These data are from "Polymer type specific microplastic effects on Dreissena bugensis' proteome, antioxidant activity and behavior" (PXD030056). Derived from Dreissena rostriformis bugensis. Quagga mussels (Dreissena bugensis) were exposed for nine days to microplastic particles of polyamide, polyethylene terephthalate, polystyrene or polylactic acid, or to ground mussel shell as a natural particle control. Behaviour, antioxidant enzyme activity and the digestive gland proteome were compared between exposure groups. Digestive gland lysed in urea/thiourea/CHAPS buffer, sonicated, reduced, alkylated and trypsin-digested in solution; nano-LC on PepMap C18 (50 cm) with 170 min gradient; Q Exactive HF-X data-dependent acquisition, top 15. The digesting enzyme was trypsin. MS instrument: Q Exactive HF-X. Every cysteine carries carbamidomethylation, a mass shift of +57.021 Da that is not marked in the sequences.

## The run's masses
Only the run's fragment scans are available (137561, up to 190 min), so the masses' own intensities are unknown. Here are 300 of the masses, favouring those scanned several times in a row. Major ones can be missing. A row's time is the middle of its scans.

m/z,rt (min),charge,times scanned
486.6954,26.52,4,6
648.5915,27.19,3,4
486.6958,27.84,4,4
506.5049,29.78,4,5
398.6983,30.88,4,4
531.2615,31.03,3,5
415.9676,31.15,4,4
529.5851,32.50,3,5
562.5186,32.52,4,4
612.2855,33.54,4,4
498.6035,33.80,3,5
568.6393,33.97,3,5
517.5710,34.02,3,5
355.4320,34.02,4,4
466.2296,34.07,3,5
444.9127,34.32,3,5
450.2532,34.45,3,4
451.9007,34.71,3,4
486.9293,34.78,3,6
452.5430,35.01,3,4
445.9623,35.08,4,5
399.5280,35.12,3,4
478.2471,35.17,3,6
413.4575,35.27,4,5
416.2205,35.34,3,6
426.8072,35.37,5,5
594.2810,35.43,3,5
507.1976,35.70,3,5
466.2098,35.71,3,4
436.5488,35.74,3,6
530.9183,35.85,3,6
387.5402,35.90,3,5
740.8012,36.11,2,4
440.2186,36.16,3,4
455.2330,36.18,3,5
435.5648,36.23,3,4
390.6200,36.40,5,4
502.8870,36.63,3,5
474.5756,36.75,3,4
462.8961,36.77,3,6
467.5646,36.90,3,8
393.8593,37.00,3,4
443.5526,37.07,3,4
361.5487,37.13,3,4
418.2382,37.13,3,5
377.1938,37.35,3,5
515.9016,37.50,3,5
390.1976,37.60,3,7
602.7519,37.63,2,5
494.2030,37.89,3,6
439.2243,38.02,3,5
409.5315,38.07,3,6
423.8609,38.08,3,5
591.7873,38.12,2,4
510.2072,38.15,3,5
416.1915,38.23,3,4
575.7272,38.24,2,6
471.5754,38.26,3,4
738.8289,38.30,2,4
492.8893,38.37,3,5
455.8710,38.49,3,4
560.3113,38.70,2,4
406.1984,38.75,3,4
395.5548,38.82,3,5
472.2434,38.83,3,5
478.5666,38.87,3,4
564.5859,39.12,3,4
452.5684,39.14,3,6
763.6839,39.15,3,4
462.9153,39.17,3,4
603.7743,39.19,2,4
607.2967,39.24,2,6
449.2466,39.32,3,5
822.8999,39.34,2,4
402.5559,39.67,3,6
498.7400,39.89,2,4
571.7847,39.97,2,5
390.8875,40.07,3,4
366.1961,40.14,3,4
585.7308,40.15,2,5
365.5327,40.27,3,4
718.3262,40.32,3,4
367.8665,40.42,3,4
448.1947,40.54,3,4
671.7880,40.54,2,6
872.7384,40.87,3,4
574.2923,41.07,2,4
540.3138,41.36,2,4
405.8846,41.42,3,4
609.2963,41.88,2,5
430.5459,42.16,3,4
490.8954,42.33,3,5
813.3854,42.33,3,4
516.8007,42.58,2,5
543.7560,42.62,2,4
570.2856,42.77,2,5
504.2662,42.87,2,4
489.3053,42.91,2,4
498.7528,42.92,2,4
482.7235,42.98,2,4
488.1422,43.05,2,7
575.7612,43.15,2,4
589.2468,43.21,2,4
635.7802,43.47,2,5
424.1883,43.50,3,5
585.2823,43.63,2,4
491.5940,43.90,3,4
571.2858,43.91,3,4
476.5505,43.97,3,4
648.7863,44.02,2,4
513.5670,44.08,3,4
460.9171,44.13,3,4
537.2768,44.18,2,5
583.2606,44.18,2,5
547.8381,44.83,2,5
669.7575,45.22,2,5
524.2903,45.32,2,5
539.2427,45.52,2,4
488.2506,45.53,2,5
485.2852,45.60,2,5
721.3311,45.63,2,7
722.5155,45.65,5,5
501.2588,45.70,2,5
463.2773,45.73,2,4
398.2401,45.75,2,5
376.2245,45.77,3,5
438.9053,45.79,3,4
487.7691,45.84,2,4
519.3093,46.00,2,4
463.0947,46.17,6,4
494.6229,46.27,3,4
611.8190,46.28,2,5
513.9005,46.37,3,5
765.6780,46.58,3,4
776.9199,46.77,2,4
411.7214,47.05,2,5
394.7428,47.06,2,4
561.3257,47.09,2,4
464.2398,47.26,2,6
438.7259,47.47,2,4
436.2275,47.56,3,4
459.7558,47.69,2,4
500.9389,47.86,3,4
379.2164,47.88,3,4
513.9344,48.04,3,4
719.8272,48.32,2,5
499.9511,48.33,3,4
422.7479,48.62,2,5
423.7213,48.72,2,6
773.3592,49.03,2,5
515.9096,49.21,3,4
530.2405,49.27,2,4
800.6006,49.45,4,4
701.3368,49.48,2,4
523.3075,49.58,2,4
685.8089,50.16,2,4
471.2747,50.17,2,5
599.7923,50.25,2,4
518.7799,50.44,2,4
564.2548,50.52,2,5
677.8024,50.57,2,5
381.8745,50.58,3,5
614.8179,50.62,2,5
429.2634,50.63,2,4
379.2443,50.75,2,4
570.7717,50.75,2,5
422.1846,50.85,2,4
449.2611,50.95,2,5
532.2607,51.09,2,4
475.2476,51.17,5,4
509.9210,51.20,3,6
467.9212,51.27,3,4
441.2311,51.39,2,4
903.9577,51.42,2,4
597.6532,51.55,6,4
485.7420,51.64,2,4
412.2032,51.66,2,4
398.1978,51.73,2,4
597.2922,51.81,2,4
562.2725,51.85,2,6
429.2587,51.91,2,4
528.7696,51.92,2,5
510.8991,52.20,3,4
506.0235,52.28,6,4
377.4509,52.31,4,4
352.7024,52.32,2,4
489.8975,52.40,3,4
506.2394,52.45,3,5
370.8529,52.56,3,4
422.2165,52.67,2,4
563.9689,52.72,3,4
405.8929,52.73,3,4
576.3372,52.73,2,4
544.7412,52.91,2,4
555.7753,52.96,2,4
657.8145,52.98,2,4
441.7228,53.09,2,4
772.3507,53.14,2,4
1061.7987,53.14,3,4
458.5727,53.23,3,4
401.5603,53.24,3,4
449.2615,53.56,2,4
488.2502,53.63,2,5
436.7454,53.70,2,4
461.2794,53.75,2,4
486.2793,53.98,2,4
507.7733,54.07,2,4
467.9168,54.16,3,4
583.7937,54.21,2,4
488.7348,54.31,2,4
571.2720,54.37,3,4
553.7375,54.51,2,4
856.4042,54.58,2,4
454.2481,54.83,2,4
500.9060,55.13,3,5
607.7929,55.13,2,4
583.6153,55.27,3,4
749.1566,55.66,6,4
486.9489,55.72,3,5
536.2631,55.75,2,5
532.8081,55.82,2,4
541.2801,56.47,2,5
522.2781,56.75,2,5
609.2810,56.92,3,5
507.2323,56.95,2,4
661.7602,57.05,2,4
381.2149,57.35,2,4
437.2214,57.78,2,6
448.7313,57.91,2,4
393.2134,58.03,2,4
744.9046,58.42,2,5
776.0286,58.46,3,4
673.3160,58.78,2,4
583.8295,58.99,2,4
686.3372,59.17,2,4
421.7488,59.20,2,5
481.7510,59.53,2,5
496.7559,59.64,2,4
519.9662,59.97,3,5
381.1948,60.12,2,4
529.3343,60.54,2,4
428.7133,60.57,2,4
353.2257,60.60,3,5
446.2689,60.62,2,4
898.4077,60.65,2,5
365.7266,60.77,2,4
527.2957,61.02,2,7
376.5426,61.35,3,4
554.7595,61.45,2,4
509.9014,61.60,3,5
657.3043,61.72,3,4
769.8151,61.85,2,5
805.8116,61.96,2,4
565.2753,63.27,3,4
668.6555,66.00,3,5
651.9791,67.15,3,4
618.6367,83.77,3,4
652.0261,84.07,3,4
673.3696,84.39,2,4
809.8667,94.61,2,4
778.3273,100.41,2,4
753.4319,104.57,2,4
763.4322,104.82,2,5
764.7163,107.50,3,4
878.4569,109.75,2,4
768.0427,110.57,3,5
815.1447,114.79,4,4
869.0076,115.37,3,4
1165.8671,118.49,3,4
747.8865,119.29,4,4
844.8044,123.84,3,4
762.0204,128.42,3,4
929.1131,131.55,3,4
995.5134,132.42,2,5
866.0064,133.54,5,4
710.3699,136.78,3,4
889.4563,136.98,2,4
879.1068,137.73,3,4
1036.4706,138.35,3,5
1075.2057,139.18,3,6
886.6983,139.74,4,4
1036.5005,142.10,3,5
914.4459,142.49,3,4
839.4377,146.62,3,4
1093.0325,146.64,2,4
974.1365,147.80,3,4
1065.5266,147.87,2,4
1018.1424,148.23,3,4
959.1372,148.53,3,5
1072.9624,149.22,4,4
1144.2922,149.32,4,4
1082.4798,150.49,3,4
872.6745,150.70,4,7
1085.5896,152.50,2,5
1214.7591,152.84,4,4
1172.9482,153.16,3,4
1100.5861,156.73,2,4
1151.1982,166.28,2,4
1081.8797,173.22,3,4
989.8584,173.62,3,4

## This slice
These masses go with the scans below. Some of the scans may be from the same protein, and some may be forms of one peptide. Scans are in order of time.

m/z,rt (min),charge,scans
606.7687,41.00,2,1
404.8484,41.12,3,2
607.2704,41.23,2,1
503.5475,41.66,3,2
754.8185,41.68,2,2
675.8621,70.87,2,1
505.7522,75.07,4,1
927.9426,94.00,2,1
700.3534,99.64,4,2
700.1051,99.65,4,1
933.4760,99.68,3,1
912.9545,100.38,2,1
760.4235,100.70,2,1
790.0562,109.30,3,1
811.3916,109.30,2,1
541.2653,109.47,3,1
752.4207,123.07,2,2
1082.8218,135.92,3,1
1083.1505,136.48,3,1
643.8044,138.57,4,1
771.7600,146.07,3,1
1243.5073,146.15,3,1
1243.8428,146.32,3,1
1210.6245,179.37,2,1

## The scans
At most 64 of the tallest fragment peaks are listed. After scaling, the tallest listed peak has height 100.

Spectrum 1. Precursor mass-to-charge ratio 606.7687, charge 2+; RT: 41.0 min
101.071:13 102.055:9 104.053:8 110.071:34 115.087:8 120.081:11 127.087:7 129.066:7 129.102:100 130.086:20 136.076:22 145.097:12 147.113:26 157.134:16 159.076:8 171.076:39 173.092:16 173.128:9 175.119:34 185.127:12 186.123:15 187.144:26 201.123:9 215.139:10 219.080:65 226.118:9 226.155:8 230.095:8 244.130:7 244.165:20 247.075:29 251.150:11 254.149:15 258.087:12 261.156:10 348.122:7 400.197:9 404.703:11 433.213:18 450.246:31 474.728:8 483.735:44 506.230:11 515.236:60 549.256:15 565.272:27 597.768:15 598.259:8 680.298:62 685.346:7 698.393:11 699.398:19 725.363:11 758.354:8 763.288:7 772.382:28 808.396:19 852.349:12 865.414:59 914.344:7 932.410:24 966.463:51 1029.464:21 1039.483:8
Identified fragments:
a_2	219.080
y_5	680.298
y_7	865.414
y_8	966.463
y_8^2+	483.735
y_1	175.119
y_3	450.246
b_2	247.075
y_4	565.272
y_6	808.396
y_7^2+	433.213
GK internal	186.123
y_9^2+	549.256
precursor-18^2+	597.768
immonium Q	101.071
immonium F	120.081
y_6^2+	404.703
precursor-17^2+	598.259
TG internal	159.076
y_8-18^2+	474.728
immonium M	104.053
b_7	763.288
b_3	348.122
KD internal	244.130
Proposed peptide: DMTGKDDQFR
Estimated confidence: firm, 99%

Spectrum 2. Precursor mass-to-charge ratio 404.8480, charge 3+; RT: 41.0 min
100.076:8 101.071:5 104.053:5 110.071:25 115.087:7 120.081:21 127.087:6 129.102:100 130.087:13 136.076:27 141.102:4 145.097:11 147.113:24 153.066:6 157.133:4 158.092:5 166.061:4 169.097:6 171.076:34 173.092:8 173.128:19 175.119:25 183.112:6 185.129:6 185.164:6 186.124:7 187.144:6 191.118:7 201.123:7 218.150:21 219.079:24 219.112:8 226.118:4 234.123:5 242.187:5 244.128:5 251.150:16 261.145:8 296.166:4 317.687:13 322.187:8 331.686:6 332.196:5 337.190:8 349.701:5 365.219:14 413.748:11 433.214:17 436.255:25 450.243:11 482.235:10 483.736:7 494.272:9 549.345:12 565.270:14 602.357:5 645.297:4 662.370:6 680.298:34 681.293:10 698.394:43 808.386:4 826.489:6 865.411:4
Same neutral mass as scan 1, at another charge and at about the same time. Recurring here: scan 1's y_1, y_3, y_4, y_5, y_6, y_7, y_7^2+ and y_8^2+.
Identified fragments:
y_5	680.298
y_1	175.119
a_2	219.079
immonium F	120.081
y_7^2+	433.214
y_4	565.270
y_3	450.243
y_2	322.187
y_8^2+	483.736
immonium M	104.053
immonium Q	101.071
y_1-17	158.092
y_6	808.386
y_7	865.411
Proposed peptide: DMTGKDDQFR
Estimated confidence: firm, 99%

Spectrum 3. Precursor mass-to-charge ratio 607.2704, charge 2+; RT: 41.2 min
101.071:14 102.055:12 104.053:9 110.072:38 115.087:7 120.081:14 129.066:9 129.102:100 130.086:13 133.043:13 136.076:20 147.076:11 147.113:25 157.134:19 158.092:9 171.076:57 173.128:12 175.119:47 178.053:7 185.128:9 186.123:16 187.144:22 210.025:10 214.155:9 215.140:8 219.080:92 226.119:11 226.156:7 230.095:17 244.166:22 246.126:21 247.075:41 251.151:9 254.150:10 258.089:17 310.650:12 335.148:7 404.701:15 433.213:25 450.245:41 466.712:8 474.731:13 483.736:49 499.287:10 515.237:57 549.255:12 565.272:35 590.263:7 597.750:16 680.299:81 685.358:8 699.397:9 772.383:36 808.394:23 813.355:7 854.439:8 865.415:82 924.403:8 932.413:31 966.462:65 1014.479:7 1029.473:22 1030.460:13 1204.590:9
Identified fragments:
a_2	219.080
y_7	865.415
y_5	680.299
y_8	966.462
y_8^2+	483.736
y_1	175.119
y_3	450.245
b_2	247.075
y_4	565.272
y_7^2+	433.213
y_6	808.394
GK internal	186.123
y_6^2+	404.701
immonium Q	101.071
immonium F	120.081
y_8-18^2+	474.731
y_9^2+	549.255
y_1-17	158.092
immonium M	104.053
Proposed peptide: DMTGKDDQFR at M+1
Estimated confidence: firm, 99%

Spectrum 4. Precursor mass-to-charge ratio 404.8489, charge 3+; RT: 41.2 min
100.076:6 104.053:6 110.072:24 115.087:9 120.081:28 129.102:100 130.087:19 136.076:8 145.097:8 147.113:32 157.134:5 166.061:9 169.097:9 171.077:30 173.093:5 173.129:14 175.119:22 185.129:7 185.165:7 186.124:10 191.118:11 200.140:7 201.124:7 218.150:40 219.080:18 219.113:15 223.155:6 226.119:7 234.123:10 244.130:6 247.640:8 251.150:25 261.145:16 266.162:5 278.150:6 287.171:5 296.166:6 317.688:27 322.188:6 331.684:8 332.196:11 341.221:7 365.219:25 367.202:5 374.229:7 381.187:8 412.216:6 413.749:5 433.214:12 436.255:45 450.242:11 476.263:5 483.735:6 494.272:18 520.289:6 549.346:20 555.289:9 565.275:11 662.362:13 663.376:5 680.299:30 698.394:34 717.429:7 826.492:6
The same neutral mass as scan 1, in a different charge state and at about the same time. Shared peaks include scan 1's y_1, y_3, y_4, y_5, y_7^2+ and y_8^2+.
Identified fragments:
y_5	680.299
immonium F	120.081
y_1	175.119
a_2	219.080
y_7^2+	433.214
y_4	565.275
y_3	450.242
y_8^2+	483.735
immonium M	104.053
y_2	322.188
Proposed peptide: DMTGKDDQFR
Estimated confidence: firm, 99%

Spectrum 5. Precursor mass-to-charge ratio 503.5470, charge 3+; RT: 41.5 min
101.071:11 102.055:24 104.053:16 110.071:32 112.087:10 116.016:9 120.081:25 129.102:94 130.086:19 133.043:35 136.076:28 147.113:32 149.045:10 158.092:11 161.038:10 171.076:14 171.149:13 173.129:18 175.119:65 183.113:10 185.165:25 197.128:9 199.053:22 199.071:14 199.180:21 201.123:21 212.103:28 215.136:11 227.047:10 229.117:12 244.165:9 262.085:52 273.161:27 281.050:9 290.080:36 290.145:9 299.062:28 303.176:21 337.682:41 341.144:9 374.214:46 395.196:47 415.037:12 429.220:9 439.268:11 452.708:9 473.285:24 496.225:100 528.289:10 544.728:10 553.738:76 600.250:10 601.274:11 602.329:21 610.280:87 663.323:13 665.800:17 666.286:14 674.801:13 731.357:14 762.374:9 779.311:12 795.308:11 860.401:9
Identified fragments:
y_8^2+	496.225
y_10^2+	610.280
y_9^2+	553.738
y_1	175.119
a_2	262.085
y_6^2+	395.196
y_5^2+	337.682
b_2	290.080
a_1	133.043
y_4^2+	273.161
immonium E	102.055
LD-28 internal	201.123
y_11-18^2+	665.800
y_11-17^2+	666.286
y_11^2+	674.801
LD internal	229.117
y_10-18^2+	601.274
y_1-17	158.092
immonium R-17	112.087
y_9-18^2+	544.728
y_4-17	528.289
y_2	290.145
y_3-17	429.220
y_7^2+	452.708
Proposed peptide: CELDSDDEVRDR
Estimated confidence: firm, 99%

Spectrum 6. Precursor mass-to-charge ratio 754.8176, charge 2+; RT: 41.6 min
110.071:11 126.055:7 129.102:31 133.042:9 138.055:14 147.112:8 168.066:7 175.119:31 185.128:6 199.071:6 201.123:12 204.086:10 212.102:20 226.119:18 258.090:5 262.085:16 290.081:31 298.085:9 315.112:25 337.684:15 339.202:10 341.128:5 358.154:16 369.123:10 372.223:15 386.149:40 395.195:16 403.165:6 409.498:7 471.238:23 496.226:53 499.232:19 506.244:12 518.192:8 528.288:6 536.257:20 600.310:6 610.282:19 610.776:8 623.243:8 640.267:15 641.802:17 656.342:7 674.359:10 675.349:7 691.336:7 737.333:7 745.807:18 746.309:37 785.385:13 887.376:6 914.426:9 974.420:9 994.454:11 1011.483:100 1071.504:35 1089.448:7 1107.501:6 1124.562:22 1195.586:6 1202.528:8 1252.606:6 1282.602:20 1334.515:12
Same neutral mass as scan 5, in a different charge state and at about the same time. The peaks in common include scan 5's b_2, y_1, y_6^2+, y_8^2+ and y_10^2+.
Identified fragments:
y_8^2+	496.226
precursor-17^2+	746.309
y_1	175.119
b_2	290.081
y_10^2+	610.282
precursor-18^2+	745.807
a_2	262.085
y_6^2+	395.195
b_11	1334.515
y_5	674.359
y_8-17	974.420
a_1	133.042
b_4	518.192
y_10-17	1202.528
y_5-18	656.342
y_9-17	1089.448
b_3	403.165
y_4-17	528.288
Proposed peptide: CELDSDDEVRDR
Estimated confidence: firm, 99%

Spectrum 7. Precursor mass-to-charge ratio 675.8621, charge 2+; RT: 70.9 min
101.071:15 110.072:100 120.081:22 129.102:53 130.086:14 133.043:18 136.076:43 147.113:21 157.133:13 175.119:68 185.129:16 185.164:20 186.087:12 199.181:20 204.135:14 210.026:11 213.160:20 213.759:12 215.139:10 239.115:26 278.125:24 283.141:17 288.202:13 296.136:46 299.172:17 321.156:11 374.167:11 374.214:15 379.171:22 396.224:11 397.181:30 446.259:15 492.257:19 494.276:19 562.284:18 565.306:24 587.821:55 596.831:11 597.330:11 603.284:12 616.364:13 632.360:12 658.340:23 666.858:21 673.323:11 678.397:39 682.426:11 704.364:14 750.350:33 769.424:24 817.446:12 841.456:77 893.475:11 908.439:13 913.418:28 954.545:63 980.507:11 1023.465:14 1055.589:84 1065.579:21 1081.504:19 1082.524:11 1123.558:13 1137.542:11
Identified fragments:
immonium H	110.072
y_9	1055.589
y_7	841.456
y_1	175.119
y_8	954.545
y_10-18^2+	587.821
b_3	296.136
immonium Y	136.076
y_6	678.397
b_4	397.181
HT internal	239.115
y_5	565.306
b_3-18	278.125
b_4-18	379.171
precursor-18^2+	666.858
b_5-18	492.257
y_4	494.276
LA internal	185.129
LA-28 internal	157.133
y_10^2+ isotope	597.330
y_2-17	321.156
y_10^2+	596.831
b_6	673.323
TL internal	215.139
Proposed peptide: SAHTLYLAGVYR
Estimated confidence: firm, 99%

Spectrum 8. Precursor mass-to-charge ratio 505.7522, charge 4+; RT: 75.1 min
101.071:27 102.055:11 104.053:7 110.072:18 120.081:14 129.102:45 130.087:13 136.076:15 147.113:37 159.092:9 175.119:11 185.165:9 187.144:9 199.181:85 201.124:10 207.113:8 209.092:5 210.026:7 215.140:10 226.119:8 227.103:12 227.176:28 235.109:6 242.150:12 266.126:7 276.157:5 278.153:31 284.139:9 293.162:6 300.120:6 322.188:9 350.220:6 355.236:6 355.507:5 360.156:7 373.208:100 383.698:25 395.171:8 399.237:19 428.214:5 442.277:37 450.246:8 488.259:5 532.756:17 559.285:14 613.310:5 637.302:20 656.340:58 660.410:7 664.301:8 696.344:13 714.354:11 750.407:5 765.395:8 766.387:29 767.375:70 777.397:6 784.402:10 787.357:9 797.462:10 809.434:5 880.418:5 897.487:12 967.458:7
Identified fragments:
y_1-18	129.102
y_1	147.113
y_2	278.153
immonium Q	101.071
y_5	637.302
immonium H	110.072
y_9^2+	532.756
immonium Y	136.076
immonium F	120.081
b_6-18	696.344
y_1-17	130.087
immonium E	102.055
b_6	714.354
b_3	322.188
y_6	765.395
b_4	450.246
PFD internal	360.156
y_8	967.458
immonium M	104.053
PSD internal	300.120
PSDK internal	428.214
b_7-18	809.434
y_9^3+	355.507
b_5	613.310
y_7	880.418
Proposed peptide: ALHQYTLEPSDKPFDMK
Estimated confidence: firm, 99%

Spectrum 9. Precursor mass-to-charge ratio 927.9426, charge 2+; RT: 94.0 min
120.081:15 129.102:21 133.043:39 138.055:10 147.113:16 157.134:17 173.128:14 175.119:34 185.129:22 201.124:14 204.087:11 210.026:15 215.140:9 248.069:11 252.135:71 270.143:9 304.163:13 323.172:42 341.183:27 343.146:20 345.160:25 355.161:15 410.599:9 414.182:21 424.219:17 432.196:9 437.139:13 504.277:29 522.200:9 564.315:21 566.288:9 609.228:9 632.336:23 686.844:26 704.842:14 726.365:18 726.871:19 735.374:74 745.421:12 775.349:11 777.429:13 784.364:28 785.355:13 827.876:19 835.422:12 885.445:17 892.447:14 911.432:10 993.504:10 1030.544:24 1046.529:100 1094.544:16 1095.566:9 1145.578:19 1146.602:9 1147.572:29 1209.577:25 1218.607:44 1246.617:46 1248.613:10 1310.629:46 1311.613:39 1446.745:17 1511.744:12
Identified fragments:
y_11	1310.629
immonium C(cam)	133.043
y_1	175.119
y_4	504.277
y_10	1209.577
b_3	345.160
y_5	632.336
b_2	185.129
b_4-18	414.182
y_10-64	1145.578
y_13-64	1446.745
a_2	157.134
y_9	1094.544
y_7	892.447
y_2	304.163
y_6	745.421
y_8	993.504
b_4	432.196
Proposed peptide: ALCSITDTTM[Oxidation]LQSIER
Estimated confidence: good, 90%

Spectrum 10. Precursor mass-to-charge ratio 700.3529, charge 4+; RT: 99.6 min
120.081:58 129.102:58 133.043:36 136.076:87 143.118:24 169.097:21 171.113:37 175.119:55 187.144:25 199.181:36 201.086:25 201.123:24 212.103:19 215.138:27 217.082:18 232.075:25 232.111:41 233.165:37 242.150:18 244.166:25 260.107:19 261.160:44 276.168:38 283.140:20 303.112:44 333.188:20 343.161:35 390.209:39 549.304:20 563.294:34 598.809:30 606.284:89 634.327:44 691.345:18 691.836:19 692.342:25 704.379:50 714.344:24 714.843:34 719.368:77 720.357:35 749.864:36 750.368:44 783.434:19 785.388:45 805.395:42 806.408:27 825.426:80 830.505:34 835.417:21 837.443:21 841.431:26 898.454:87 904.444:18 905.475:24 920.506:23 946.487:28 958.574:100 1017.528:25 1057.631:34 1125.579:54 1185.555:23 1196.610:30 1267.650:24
Identified fragments:
y_5	606.284
y_6	719.368
y_1	175.119
b_12^2+	634.327
b_15^2+	805.395
y_3	390.209
b_2	171.113
immonium C(cam)	133.043
NLD internal	343.161
y_8	946.487
a_2	143.118
b_5-18	549.304
b_13^2+	691.345
AAV internal	242.150
Proposed peptide: VAMKHPAAVTTCNLDLENLITDTNR at M+1
Estimated confidence: good, 85%
Other possibilities: other - speculative, 15%

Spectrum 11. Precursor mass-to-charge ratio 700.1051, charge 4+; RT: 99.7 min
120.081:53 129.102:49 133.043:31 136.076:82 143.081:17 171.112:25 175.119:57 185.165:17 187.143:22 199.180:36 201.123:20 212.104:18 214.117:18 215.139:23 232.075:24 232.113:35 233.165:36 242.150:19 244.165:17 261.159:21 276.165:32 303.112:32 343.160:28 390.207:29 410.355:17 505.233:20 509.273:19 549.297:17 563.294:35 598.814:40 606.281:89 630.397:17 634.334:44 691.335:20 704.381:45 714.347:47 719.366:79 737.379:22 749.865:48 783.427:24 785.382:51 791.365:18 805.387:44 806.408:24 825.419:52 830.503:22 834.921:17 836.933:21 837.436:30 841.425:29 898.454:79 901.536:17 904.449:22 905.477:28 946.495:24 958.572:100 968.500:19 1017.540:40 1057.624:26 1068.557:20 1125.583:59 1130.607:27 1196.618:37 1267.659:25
Identified fragments:
y_5	606.281
y_6	719.366
y_1	175.119
b_15^2+	805.387
immonium C(cam)	133.043
y_3	390.207
b_2	171.112
y_8	946.495
b_13^2+	691.335
y_4	505.233
b_5-18	549.297
Proposed peptide: VAMKHPAAVTTCNLDLENLITDTNR
Estimated confidence: good, 90%

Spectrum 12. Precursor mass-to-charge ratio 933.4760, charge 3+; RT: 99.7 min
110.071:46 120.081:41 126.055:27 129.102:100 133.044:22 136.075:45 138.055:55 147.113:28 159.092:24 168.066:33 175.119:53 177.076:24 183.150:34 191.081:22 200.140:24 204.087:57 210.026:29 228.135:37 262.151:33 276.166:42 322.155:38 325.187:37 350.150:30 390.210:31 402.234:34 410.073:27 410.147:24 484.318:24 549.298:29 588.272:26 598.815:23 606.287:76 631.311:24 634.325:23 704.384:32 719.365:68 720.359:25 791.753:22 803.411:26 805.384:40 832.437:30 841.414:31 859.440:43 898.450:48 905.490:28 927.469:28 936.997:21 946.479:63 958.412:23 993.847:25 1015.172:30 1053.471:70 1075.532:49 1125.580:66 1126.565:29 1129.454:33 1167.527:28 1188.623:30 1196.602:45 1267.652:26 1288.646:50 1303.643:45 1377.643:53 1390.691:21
Identified fragments:
y_5	606.287
y_6	719.365
y_8	946.479
y_1	175.119
y_9	1075.532
immonium H	110.071
y_11	1303.643
b_15^2+	805.384
y_3	390.210
y_10	1188.623
y_7	832.437
b_5-18	549.298
precursor-17^3+	927.469
b_9	905.490
b_12	1267.652
y_5-18	588.272
b_12^2+	634.325
immonium C(cam)	133.044
Proposed peptide: VAMKHPAAVTTCNLDLENLITDTNR at M+1
Estimated confidence: good, 90%

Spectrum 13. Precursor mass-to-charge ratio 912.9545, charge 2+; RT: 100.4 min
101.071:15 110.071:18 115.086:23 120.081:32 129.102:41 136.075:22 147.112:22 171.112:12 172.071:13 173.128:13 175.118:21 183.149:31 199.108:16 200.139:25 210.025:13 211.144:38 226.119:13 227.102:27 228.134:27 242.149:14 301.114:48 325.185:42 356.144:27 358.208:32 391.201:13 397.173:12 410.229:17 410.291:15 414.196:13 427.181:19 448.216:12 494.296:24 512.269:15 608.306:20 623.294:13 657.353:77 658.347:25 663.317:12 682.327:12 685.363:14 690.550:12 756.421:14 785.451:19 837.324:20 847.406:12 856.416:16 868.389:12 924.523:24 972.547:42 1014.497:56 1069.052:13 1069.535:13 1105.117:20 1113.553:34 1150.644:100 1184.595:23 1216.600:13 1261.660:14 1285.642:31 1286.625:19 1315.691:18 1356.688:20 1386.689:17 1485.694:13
Identified fragments:
y_9	1014.497
y_1-18	129.102
b_2	211.144
y_10	1113.553
immonium F	120.081
a_2	183.149
y_12	1285.642
PEE internal	356.144
y_11	1184.595
y_1	147.112
y_13	1356.688
y_5	608.306
PEEA internal	427.181
b_13-18	1286.625
y_7	856.416
y_8-18^2+	448.216
y_16-18^2+	847.406
Proposed peptide: LPEEATAVTGTFSCTLK
Estimated confidence: firm, 99%

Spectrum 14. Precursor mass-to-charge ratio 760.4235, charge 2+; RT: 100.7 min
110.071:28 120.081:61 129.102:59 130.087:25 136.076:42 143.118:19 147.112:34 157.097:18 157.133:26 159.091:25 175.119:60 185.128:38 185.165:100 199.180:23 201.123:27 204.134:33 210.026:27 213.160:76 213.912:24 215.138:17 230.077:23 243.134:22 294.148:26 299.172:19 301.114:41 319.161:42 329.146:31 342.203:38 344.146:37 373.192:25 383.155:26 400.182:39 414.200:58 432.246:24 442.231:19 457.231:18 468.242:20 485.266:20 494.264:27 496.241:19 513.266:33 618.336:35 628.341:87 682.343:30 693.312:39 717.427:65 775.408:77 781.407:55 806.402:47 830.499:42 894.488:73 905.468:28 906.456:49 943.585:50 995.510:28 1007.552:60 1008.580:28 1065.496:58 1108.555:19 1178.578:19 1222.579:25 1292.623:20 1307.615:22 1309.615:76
Identified fragments:
y_8	894.488
y_1-18	129.102
b_4	414.200
y_7	781.407
y_9-64	943.585
y_8-64	830.499
AND internal	301.114
ANDV internal	400.182
b_2	185.128
y_1	147.112
b_5	513.266
NDV internal	329.146
y_6	682.343
b_10-18	1008.580
y_4	494.264
y_2	294.148
a_2	157.133
y_1-17	130.087
NDVI internal	442.231
b_3	299.172
b_5-17	496.241
Proposed peptide: IANDVIIVTSSLM[Oxidation]K
Estimated confidence: firm, 99%

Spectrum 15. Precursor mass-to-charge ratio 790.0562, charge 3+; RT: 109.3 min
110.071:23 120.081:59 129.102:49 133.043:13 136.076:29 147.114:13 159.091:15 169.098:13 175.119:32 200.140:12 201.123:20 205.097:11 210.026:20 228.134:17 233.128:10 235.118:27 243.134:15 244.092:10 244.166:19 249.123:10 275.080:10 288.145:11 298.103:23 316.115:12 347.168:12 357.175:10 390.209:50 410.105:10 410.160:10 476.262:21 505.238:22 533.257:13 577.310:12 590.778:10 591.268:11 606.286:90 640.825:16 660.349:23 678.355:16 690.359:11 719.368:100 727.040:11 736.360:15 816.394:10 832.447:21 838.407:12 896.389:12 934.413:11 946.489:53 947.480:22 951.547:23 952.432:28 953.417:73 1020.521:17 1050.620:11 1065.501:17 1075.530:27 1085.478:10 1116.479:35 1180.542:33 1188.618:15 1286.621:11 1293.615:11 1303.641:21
Against scan 11, the neutral mass is about 429.24 Da lighter. Shared peaks include scan 11's y_1, y_3, y_4, y_5, y_6 and y_8. Moved by the same mass, divided by the ion's charge: scan 11's b_15^2+ to 590.778 (b_11^2+ here).
Identified fragments:
y_6	719.368
y_5	606.286
y_8	946.489
y_3	390.209
b_11	1180.542
y_1	175.119
b_9	952.432
y_9	1075.530
b_2	235.118
immonium H	110.071
b_7-18	660.349
y_4	505.238
y_7	832.447
y_11	1303.641
b_5	476.262
VT internal	201.123
b_10	1065.501
NL internal	228.134
b_7	678.355
y_10	1188.618
LE internal	243.134
b_10^2+	533.257
PA internal	169.098
immonium C(cam)	133.043
b_6	577.310
NL-28 internal	200.140
b_3-18	288.145
b_9-18	934.413
y_11-17	1286.621
b_12	1293.615
b_15-18^2+	816.394
EN internal	244.092
LEN internal	357.175
b_11^2+	590.778
CN internal	275.080
Proposed peptide: HPAAVTTCNLDLENLITDTNR
Estimated confidence: firm, 99%

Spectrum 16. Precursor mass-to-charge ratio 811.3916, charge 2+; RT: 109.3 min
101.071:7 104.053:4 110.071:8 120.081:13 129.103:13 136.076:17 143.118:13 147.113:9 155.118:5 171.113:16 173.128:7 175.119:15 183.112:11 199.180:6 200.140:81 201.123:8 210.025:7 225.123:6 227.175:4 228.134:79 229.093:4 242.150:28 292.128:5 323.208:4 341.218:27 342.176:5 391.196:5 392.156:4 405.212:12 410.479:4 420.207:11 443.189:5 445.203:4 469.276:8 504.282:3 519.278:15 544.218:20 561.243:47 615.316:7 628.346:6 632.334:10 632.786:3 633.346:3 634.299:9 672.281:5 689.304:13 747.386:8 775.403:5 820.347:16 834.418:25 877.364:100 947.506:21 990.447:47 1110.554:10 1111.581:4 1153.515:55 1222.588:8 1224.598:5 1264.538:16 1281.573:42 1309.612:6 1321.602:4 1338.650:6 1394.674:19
Identified fragments:
y_7	877.364
a_2	200.140
b_2	228.134
y_9	1153.515
y_4	561.243
y_8	990.447
y_10	1281.573
IQ internal	242.150
b_3	341.218
y_4-17	544.218
y_11	1394.674
immonium Y	136.076
y_10-17	1264.538
y_6	820.347
LG internal	171.113
y_1	175.119
y_5	689.304
LG-28 internal	143.118
IQY internal	405.212
b_5	632.334
b_4	469.276
immonium Q	101.071
b_5-17	615.316
II-28 internal	199.180
y_5-17	672.281
QY internal	292.128
II internal	227.175
b_3-18	323.208
immonium M	104.053
y_10-17^2+	632.786
Proposed peptide: NIIQYLGMQPCER
Estimated confidence: firm, 99%

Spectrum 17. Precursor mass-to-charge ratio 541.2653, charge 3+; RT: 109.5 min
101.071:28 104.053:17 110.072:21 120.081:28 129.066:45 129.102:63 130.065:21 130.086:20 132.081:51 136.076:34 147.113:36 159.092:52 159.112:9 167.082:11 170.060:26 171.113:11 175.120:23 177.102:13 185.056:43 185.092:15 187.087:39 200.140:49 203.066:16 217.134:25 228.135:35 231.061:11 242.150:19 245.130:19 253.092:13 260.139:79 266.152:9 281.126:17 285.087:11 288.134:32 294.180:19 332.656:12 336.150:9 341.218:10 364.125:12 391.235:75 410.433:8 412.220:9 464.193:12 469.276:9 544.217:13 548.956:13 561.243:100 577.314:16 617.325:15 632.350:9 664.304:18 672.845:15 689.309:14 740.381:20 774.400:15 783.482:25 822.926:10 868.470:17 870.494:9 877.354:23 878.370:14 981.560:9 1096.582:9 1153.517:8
The same neutral mass as scan 16, in a different charge state and at about the same time. The peaks in common include that scan's b_2, b_3, b_4, y_1, y_4, y_5, y_7 and y_9.
Identified fragments:
y_4	561.243
a_2	200.140
b_2	228.135
immonium Y	136.076
immonium Q	101.071
y_1	175.120
y_7	877.354
y_4^2+	281.126
immonium M	104.053
y_5	689.309
y_4-17	544.217
y_3	464.193
b_3	341.218
y_5-18^2+	336.150
b_5	632.350
b_4	469.276
y_9	1153.517
Proposed peptide: NIIQYLGMQPCER
Estimated confidence: firm, 99%
Likely interfering peptide: TWDDPSVQHDIKYWPFK/4 at m/z 541.26, with y_1 147.113, b_2 288.134, y_2 294.180, y_3 391.235, y_4 577.314, y_5 740.381, y_6 868.470, y_7 981.560, y_8 1096.582

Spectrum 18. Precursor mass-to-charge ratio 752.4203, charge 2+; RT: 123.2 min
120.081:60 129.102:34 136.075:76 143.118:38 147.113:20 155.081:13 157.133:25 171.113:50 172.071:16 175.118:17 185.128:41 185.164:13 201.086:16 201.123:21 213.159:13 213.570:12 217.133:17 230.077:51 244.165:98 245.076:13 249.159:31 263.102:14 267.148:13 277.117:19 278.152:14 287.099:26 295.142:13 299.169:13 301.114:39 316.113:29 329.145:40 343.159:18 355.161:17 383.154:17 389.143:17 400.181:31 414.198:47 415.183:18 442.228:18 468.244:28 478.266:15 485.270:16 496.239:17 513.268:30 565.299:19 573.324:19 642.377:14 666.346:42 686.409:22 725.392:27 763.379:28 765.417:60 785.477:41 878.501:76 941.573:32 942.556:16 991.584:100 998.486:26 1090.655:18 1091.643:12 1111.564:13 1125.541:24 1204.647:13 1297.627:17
Compared with scan 14, the neutral mass is about 16.01 Da lighter. The peaks in common include scan 14's b_2, b_3, b_4, b_5 and y_1. Shifted by that mass: scan 14's y_4 to 478.266, y_6 to 666.346, y_7 to 765.417, y_8 to 878.501.
Identified fragments:
y_9	991.584
y_8	878.501
y_7	765.417
b_4	414.198
y_6	666.346
b_2	185.128
NDV internal	329.145
AND internal	301.114
y_1-18	129.102
ANDV internal	400.181
b_5	513.268
a_2	157.133
y_1	147.113
y_5	565.299
NDVI internal	442.228
y_10	1090.655
b_5-17	496.239
a_5	485.270
y_4	478.266
y_2	278.152
b_3	299.169
Proposed peptide: IANDVIIVTSSLMK
Estimated confidence: good, 90%

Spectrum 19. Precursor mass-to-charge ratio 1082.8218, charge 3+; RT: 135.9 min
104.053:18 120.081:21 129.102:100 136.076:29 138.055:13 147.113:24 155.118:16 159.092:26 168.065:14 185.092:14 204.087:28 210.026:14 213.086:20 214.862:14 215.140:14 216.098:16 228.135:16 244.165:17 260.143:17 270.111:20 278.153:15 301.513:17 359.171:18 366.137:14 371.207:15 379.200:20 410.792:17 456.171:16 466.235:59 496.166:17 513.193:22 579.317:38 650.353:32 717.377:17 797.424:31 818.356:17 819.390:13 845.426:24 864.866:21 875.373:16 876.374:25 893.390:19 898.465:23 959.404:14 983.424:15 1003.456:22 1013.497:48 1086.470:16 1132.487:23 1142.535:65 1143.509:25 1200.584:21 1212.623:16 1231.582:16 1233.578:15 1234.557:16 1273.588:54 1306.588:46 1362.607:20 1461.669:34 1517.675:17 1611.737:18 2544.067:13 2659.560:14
Identified fragments:
y_1-18	129.102
y_10	1142.535
y_4	466.235
y_11	1273.588
y_9	1013.497
y_5	579.317
b_13	1461.669
y_6	650.353
y_7	797.424
immonium W	159.092
b_8	845.426
y_1	147.113
y_8	898.465
y_15^2+	864.866
immonium F	120.081
PD internal	213.086
y_3	379.200
b_12	1362.607
y_16^2+	893.390
immonium M	104.053
PNF internal	359.171
b_6	717.377
y_2-18	260.143
PDNE internal	456.171
GAS internal	216.098
y_2	278.153
b_11	1233.578
PD-28 internal	185.092
Proposed peptide: VMKPNFGASWDEVGPDNEMEDTFALSTMK
Estimated confidence: firm, 99%

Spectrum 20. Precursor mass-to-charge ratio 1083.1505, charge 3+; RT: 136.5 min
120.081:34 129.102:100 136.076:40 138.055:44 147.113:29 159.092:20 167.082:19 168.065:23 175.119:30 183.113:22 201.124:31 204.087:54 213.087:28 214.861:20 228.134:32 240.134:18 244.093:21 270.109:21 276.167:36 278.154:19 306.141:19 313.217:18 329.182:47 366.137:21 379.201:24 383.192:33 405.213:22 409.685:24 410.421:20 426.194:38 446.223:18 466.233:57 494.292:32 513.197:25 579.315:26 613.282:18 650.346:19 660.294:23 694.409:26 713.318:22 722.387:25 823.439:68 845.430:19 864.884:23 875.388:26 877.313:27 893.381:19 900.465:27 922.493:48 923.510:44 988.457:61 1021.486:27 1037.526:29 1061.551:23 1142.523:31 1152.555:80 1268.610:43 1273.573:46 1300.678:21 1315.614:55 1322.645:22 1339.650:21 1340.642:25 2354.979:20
Identified fragments:
y_1-18	129.102
y_4	466.233
y_11	1273.573
immonium F	120.081
y_10	1142.523
y_1	147.113
y_5	579.315
y_3	379.201
y_15^2+	864.884
immonium W	159.092
b_8	845.430
y_6	650.346
y_2	278.154
y_16^2+	893.381
Proposed peptide: VMKPNFGASWDEVGPDNEMEDTFALSTMK at M+1
Estimated confidence: good, 90%

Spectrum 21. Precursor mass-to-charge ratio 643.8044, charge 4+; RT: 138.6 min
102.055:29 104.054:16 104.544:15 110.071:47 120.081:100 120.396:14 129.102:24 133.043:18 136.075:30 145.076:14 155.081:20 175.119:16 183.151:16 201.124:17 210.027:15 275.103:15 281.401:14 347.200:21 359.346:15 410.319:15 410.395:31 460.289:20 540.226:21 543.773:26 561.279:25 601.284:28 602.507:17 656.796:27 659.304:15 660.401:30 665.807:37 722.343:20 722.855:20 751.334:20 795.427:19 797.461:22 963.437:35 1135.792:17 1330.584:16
Identified fragments:
immonium F	120.081
immonium H	110.071
y_11^2+	665.807
b_9-18	963.437
y_6	660.401
a_1	102.055
y_10^2+	601.284
y_11-18^2+	656.796
y_9^2+	543.773
b_6-18	561.279
y_7	797.461
HLCE internal	540.226
y_3	347.200
y_12^2+	722.343
y_4	460.289
immonium C(cam)	133.043
TV internal	201.124
y_11	1330.584
y_1	175.119
Proposed peptide: EAGLAHLCEFIEDCEHTVLATR at M+1
Estimated confidence: good, 90%

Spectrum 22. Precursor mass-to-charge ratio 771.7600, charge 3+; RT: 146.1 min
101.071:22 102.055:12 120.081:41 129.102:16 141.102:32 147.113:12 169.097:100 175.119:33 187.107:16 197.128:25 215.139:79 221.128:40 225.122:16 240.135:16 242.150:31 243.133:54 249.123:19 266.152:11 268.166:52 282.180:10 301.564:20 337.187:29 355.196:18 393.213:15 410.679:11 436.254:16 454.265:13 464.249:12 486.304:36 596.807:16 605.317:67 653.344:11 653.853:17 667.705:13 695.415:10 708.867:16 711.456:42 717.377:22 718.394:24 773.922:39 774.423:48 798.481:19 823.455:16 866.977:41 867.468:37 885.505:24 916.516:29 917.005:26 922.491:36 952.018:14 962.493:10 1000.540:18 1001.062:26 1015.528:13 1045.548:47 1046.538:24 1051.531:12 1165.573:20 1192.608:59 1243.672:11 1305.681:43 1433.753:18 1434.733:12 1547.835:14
Identified fragments:
AP internal	169.097
a_2	215.139
y_10	1192.608
b_2	243.133
PAV internal	268.166
y_13^2+ isotope	774.423
y_9	1045.548
y_11	1305.681
y_6	711.456
y_15^2+	866.977
immonium F	120.081
y_13^2+	773.922
y_4	486.304
y_1	175.119
AP-28 internal	141.102
LQ internal	242.150
y_16^2+	916.516
y_8	885.505
y_12^2+	717.377
immonium Q	101.071
y_7	798.481
y_12	1433.753
y_18^2+	1000.540
PAVS internal	355.196
y_10^2+	596.807
y_12-17^2+	708.867
APA internal	240.135
y_14^2+	823.455
b_2-18	225.122
VS internal	187.107
b_4-18	393.213
y_17^2+	952.018
PAVSV internal	454.265
b_5-18	464.249
a_1	102.055
y_11^2+	653.344
LAP internal	282.180
Proposed peptide: ELAPAVSVLQLFCSSPKPTLR
Estimated confidence: firm, 99%

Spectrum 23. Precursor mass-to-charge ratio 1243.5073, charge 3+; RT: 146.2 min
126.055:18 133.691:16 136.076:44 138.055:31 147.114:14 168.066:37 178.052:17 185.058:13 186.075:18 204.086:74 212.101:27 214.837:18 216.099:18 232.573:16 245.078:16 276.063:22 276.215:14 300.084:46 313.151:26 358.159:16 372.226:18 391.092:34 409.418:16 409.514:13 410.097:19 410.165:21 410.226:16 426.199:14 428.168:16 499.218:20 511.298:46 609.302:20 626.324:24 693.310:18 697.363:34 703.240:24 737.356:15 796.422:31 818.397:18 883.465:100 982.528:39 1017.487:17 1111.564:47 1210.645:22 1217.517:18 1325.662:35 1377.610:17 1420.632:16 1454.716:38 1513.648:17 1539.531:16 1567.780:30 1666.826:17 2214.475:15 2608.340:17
Identified fragments:
y_8	883.465
y_10	1111.564
y_4	511.298
immonium Y	136.076
y_9	982.528
y_13	1454.716
y_12	1325.662
b_3	391.092
y_6	697.363
y_7	796.422
y_14	1567.780
y_5	626.324
y_11	1210.645
b_2	276.063
y_5-17	609.302
LED internal	358.159
DE internal	245.078
y_1	147.114
Proposed peptide: DCDPN[Deamidated]TGEADDEGYDDEYVLEDVEVSVADHVQK
Estimated confidence: tentative, 45%
Other possibilities: DCDPNTGEADDEGYDDEYVLEDVEVSVADHVQK at M+1 - tentative, 40%
The 1 Da shift has two readings: isotope or deamidation.

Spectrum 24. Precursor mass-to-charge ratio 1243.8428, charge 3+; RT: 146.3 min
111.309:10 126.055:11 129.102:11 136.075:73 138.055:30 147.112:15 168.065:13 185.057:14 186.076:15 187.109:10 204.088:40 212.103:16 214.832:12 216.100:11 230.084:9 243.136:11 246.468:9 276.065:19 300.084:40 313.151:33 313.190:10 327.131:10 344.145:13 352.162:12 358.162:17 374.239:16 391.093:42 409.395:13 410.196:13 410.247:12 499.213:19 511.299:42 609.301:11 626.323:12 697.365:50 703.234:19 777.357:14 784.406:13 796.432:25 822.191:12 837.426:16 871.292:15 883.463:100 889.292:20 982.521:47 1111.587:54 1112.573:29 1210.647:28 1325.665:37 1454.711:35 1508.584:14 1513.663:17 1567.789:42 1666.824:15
Identified fragments:
y_8	883.463
immonium Y	136.075
y_10	1111.587
y_6	697.365
y_9	982.521
y_4	511.299
b_3	391.093
y_14	1567.789
y_12	1325.665
y_13	1454.711
PNT internal	313.151
y_11	1210.647
y_7	796.432
b_8	889.292
b_6	703.234
b_2	276.065
PNTGE internal	499.213
LED internal	358.162
y_3	374.239
PN internal	212.103
b_8-18	871.292
y_1	147.112
y_14^2+	784.406
EDV internal	344.145
DHV internal	352.162
y_5	626.323
y_5-17	609.301
LE internal	243.136
y_1-18	129.102
VS internal	187.109
DPN internal	327.131
Proposed peptide: DCDPNTGEADDEGYDDEYVLEDVEVSVADHVQK at M+2
Estimated confidence: good, 85%
Other possibilities: other - speculative, 15%

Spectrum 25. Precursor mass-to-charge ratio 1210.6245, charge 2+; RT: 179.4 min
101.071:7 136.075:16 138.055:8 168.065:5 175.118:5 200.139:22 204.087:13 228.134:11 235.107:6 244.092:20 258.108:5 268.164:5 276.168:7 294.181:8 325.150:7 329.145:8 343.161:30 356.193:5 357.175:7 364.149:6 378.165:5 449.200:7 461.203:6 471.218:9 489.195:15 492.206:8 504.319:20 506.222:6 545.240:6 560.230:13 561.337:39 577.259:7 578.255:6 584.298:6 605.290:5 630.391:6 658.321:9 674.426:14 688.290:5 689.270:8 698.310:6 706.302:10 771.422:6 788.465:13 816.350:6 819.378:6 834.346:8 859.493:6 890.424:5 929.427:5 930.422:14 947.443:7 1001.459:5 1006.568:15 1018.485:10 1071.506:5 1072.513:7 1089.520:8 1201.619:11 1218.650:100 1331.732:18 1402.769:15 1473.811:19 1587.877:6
Identified fragments:
y_5	561.337
b_3	343.161
b_2	244.092
y_4	504.319
y_14	1473.811
immonium Y	136.075
y_13	1402.769
y_9	1006.568
b_4-17	489.195
b_8-17	930.422
y_6	674.426
y_7	788.465
b_5-17	560.230
precursor-18^2+	1201.619
b_6	706.302
b_9	1018.485
y_2	294.181
AEQ internal	329.145
b_6-17	689.270
YAEQ internal	492.206
b_5	577.259
a_1	101.071
DVYA internal	449.200
b_8	947.443
b_3-18	325.150
b_7-18	816.350
b_4	506.222
YA internal	235.107
y_8	859.493
YAE internal	364.149
b_9-17	1001.459
b_8-18	929.427
b_6-18	688.290
EQ internal	258.108
GIP internal	268.164
DVY internal	378.165
Proposed peptide: QDVYAEQLAGIPEFANLGPLFK
Estimated confidence: firm, 99%
Likely interfering peptide: NIQDLTSFVQNLLQQM[Oxidation]QDKFQNM[Oxidation]SDQIITR/3 at m/z 1210.26, with y_1 175.118, b_2 228.134, y_2 276.168, b_3 356.193, b_4 471.218, b_5 584.298, y_5 630.391

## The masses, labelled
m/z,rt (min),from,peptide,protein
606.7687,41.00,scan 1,DMTGKDDQFR,Coatomer subunit gamma (A0A9D4JYQ5)
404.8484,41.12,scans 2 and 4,DMTGKDDQFR,Coatomer subunit gamma (A0A9D4JYQ5)
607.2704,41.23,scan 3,DMTGKDDQFR at M+1,Coatomer subunit gamma (A0A9D4JYQ5)
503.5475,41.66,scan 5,CELDSDDEVRDR,Coatomer subunit gamma (A0A9D4JYQ5)
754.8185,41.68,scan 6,CELDSDDEVRDR,Coatomer subunit gamma (A0A9D4JYQ5)
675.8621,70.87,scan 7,SAHTLYLAGVYR,Coatomer subunit gamma (A0A9D4JYQ5)
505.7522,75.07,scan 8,ALHQYTLEPSDKPFDMK,Coatomer subunit gamma (A0A9D4JYQ5)
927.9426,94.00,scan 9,ALCSITDTTM[Oxidation]LQSIER,Coatomer subunit gamma (A0A9D4JYQ5)
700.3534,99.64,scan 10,VAMKHPAAVTTCNLDLENLITDTNR at M+1,Coatomer subunit gamma (A0A9D4JYQ5)
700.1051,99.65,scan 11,VAMKHPAAVTTCNLDLENLITDTNR,Coatomer subunit gamma (A0A9D4JYQ5)
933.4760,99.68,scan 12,VAMKHPAAVTTCNLDLENLITDTNR at M+1,Coatomer subunit gamma (A0A9D4JYQ5)
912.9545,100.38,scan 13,LPEEATAVTGTFSCTLK,Coatomer subunit gamma (A0A9D4JYQ5)
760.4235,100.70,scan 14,IANDVIIVTSSLM[Oxidation]K,Coatomer subunit gamma (A0A9D4JYQ5)
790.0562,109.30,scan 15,HPAAVTTCNLDLENLITDTNR,Coatomer subunit gamma (A0A9D4JYQ5)
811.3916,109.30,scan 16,NIIQYLGMQPCER,Coatomer subunit gamma (A0A9D4JYQ5)
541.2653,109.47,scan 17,NIIQYLGMQPCER,Coatomer subunit gamma (A0A9D4JYQ5)
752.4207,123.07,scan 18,IANDVIIVTSSLMK,Coatomer subunit gamma (A0A9D4JYQ5)
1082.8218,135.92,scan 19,VMKPNFGASWDEVGPDNEMEDTFALSTMK,Coatomer subunit gamma (A0A9D4JYQ5)
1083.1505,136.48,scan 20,VMKPNFGASWDEVGPDNEMEDTFALSTMK at M+1,Coatomer subunit gamma (A0A9D4JYQ5)
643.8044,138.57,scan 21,EAGLAHLCEFIEDCEHTVLATR at M+1,Coatomer subunit gamma (A0A9D4JYQ5)
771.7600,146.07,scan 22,ELAPAVSVLQLFCSSPKPTLR,Coatomer subunit gamma (A0A9D4JYQ5)
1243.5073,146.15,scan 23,DCDPN[Deamidated]TGEADDEGYDDEYVLEDVEVSVADHVQK (uncertain),Coatomer subunit gamma (A0A9D4JYQ5)
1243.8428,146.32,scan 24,DCDPNTGEADDEGYDDEYVLEDVEVSVADHVQK at M+2,Coatomer subunit gamma (A0A9D4JYQ5)
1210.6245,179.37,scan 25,QDVYAEQLAGIPEFANLGPLFK,Coatomer subunit gamma (A0A9D4JYQ5)

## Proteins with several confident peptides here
- Scans 1, 2, 3, 4, 5, 6, 7, 8, 9, 10, 11, 12, 13, 14, 15, 16, 17, 18, 19, 20, 21, 22, 23, 24 and 25: 15 peptides of Coatomer subunit gamma (DPMN_129937, A0A9D4JYQ5, Dreissena polymorpha). These scans cover residues 46-69, 75-90, 232-252, 262-286, 381-402, 464-475, 509-525, 564-585, 666-682, 687-748, 756-768 and 777-788 of its 828 residues.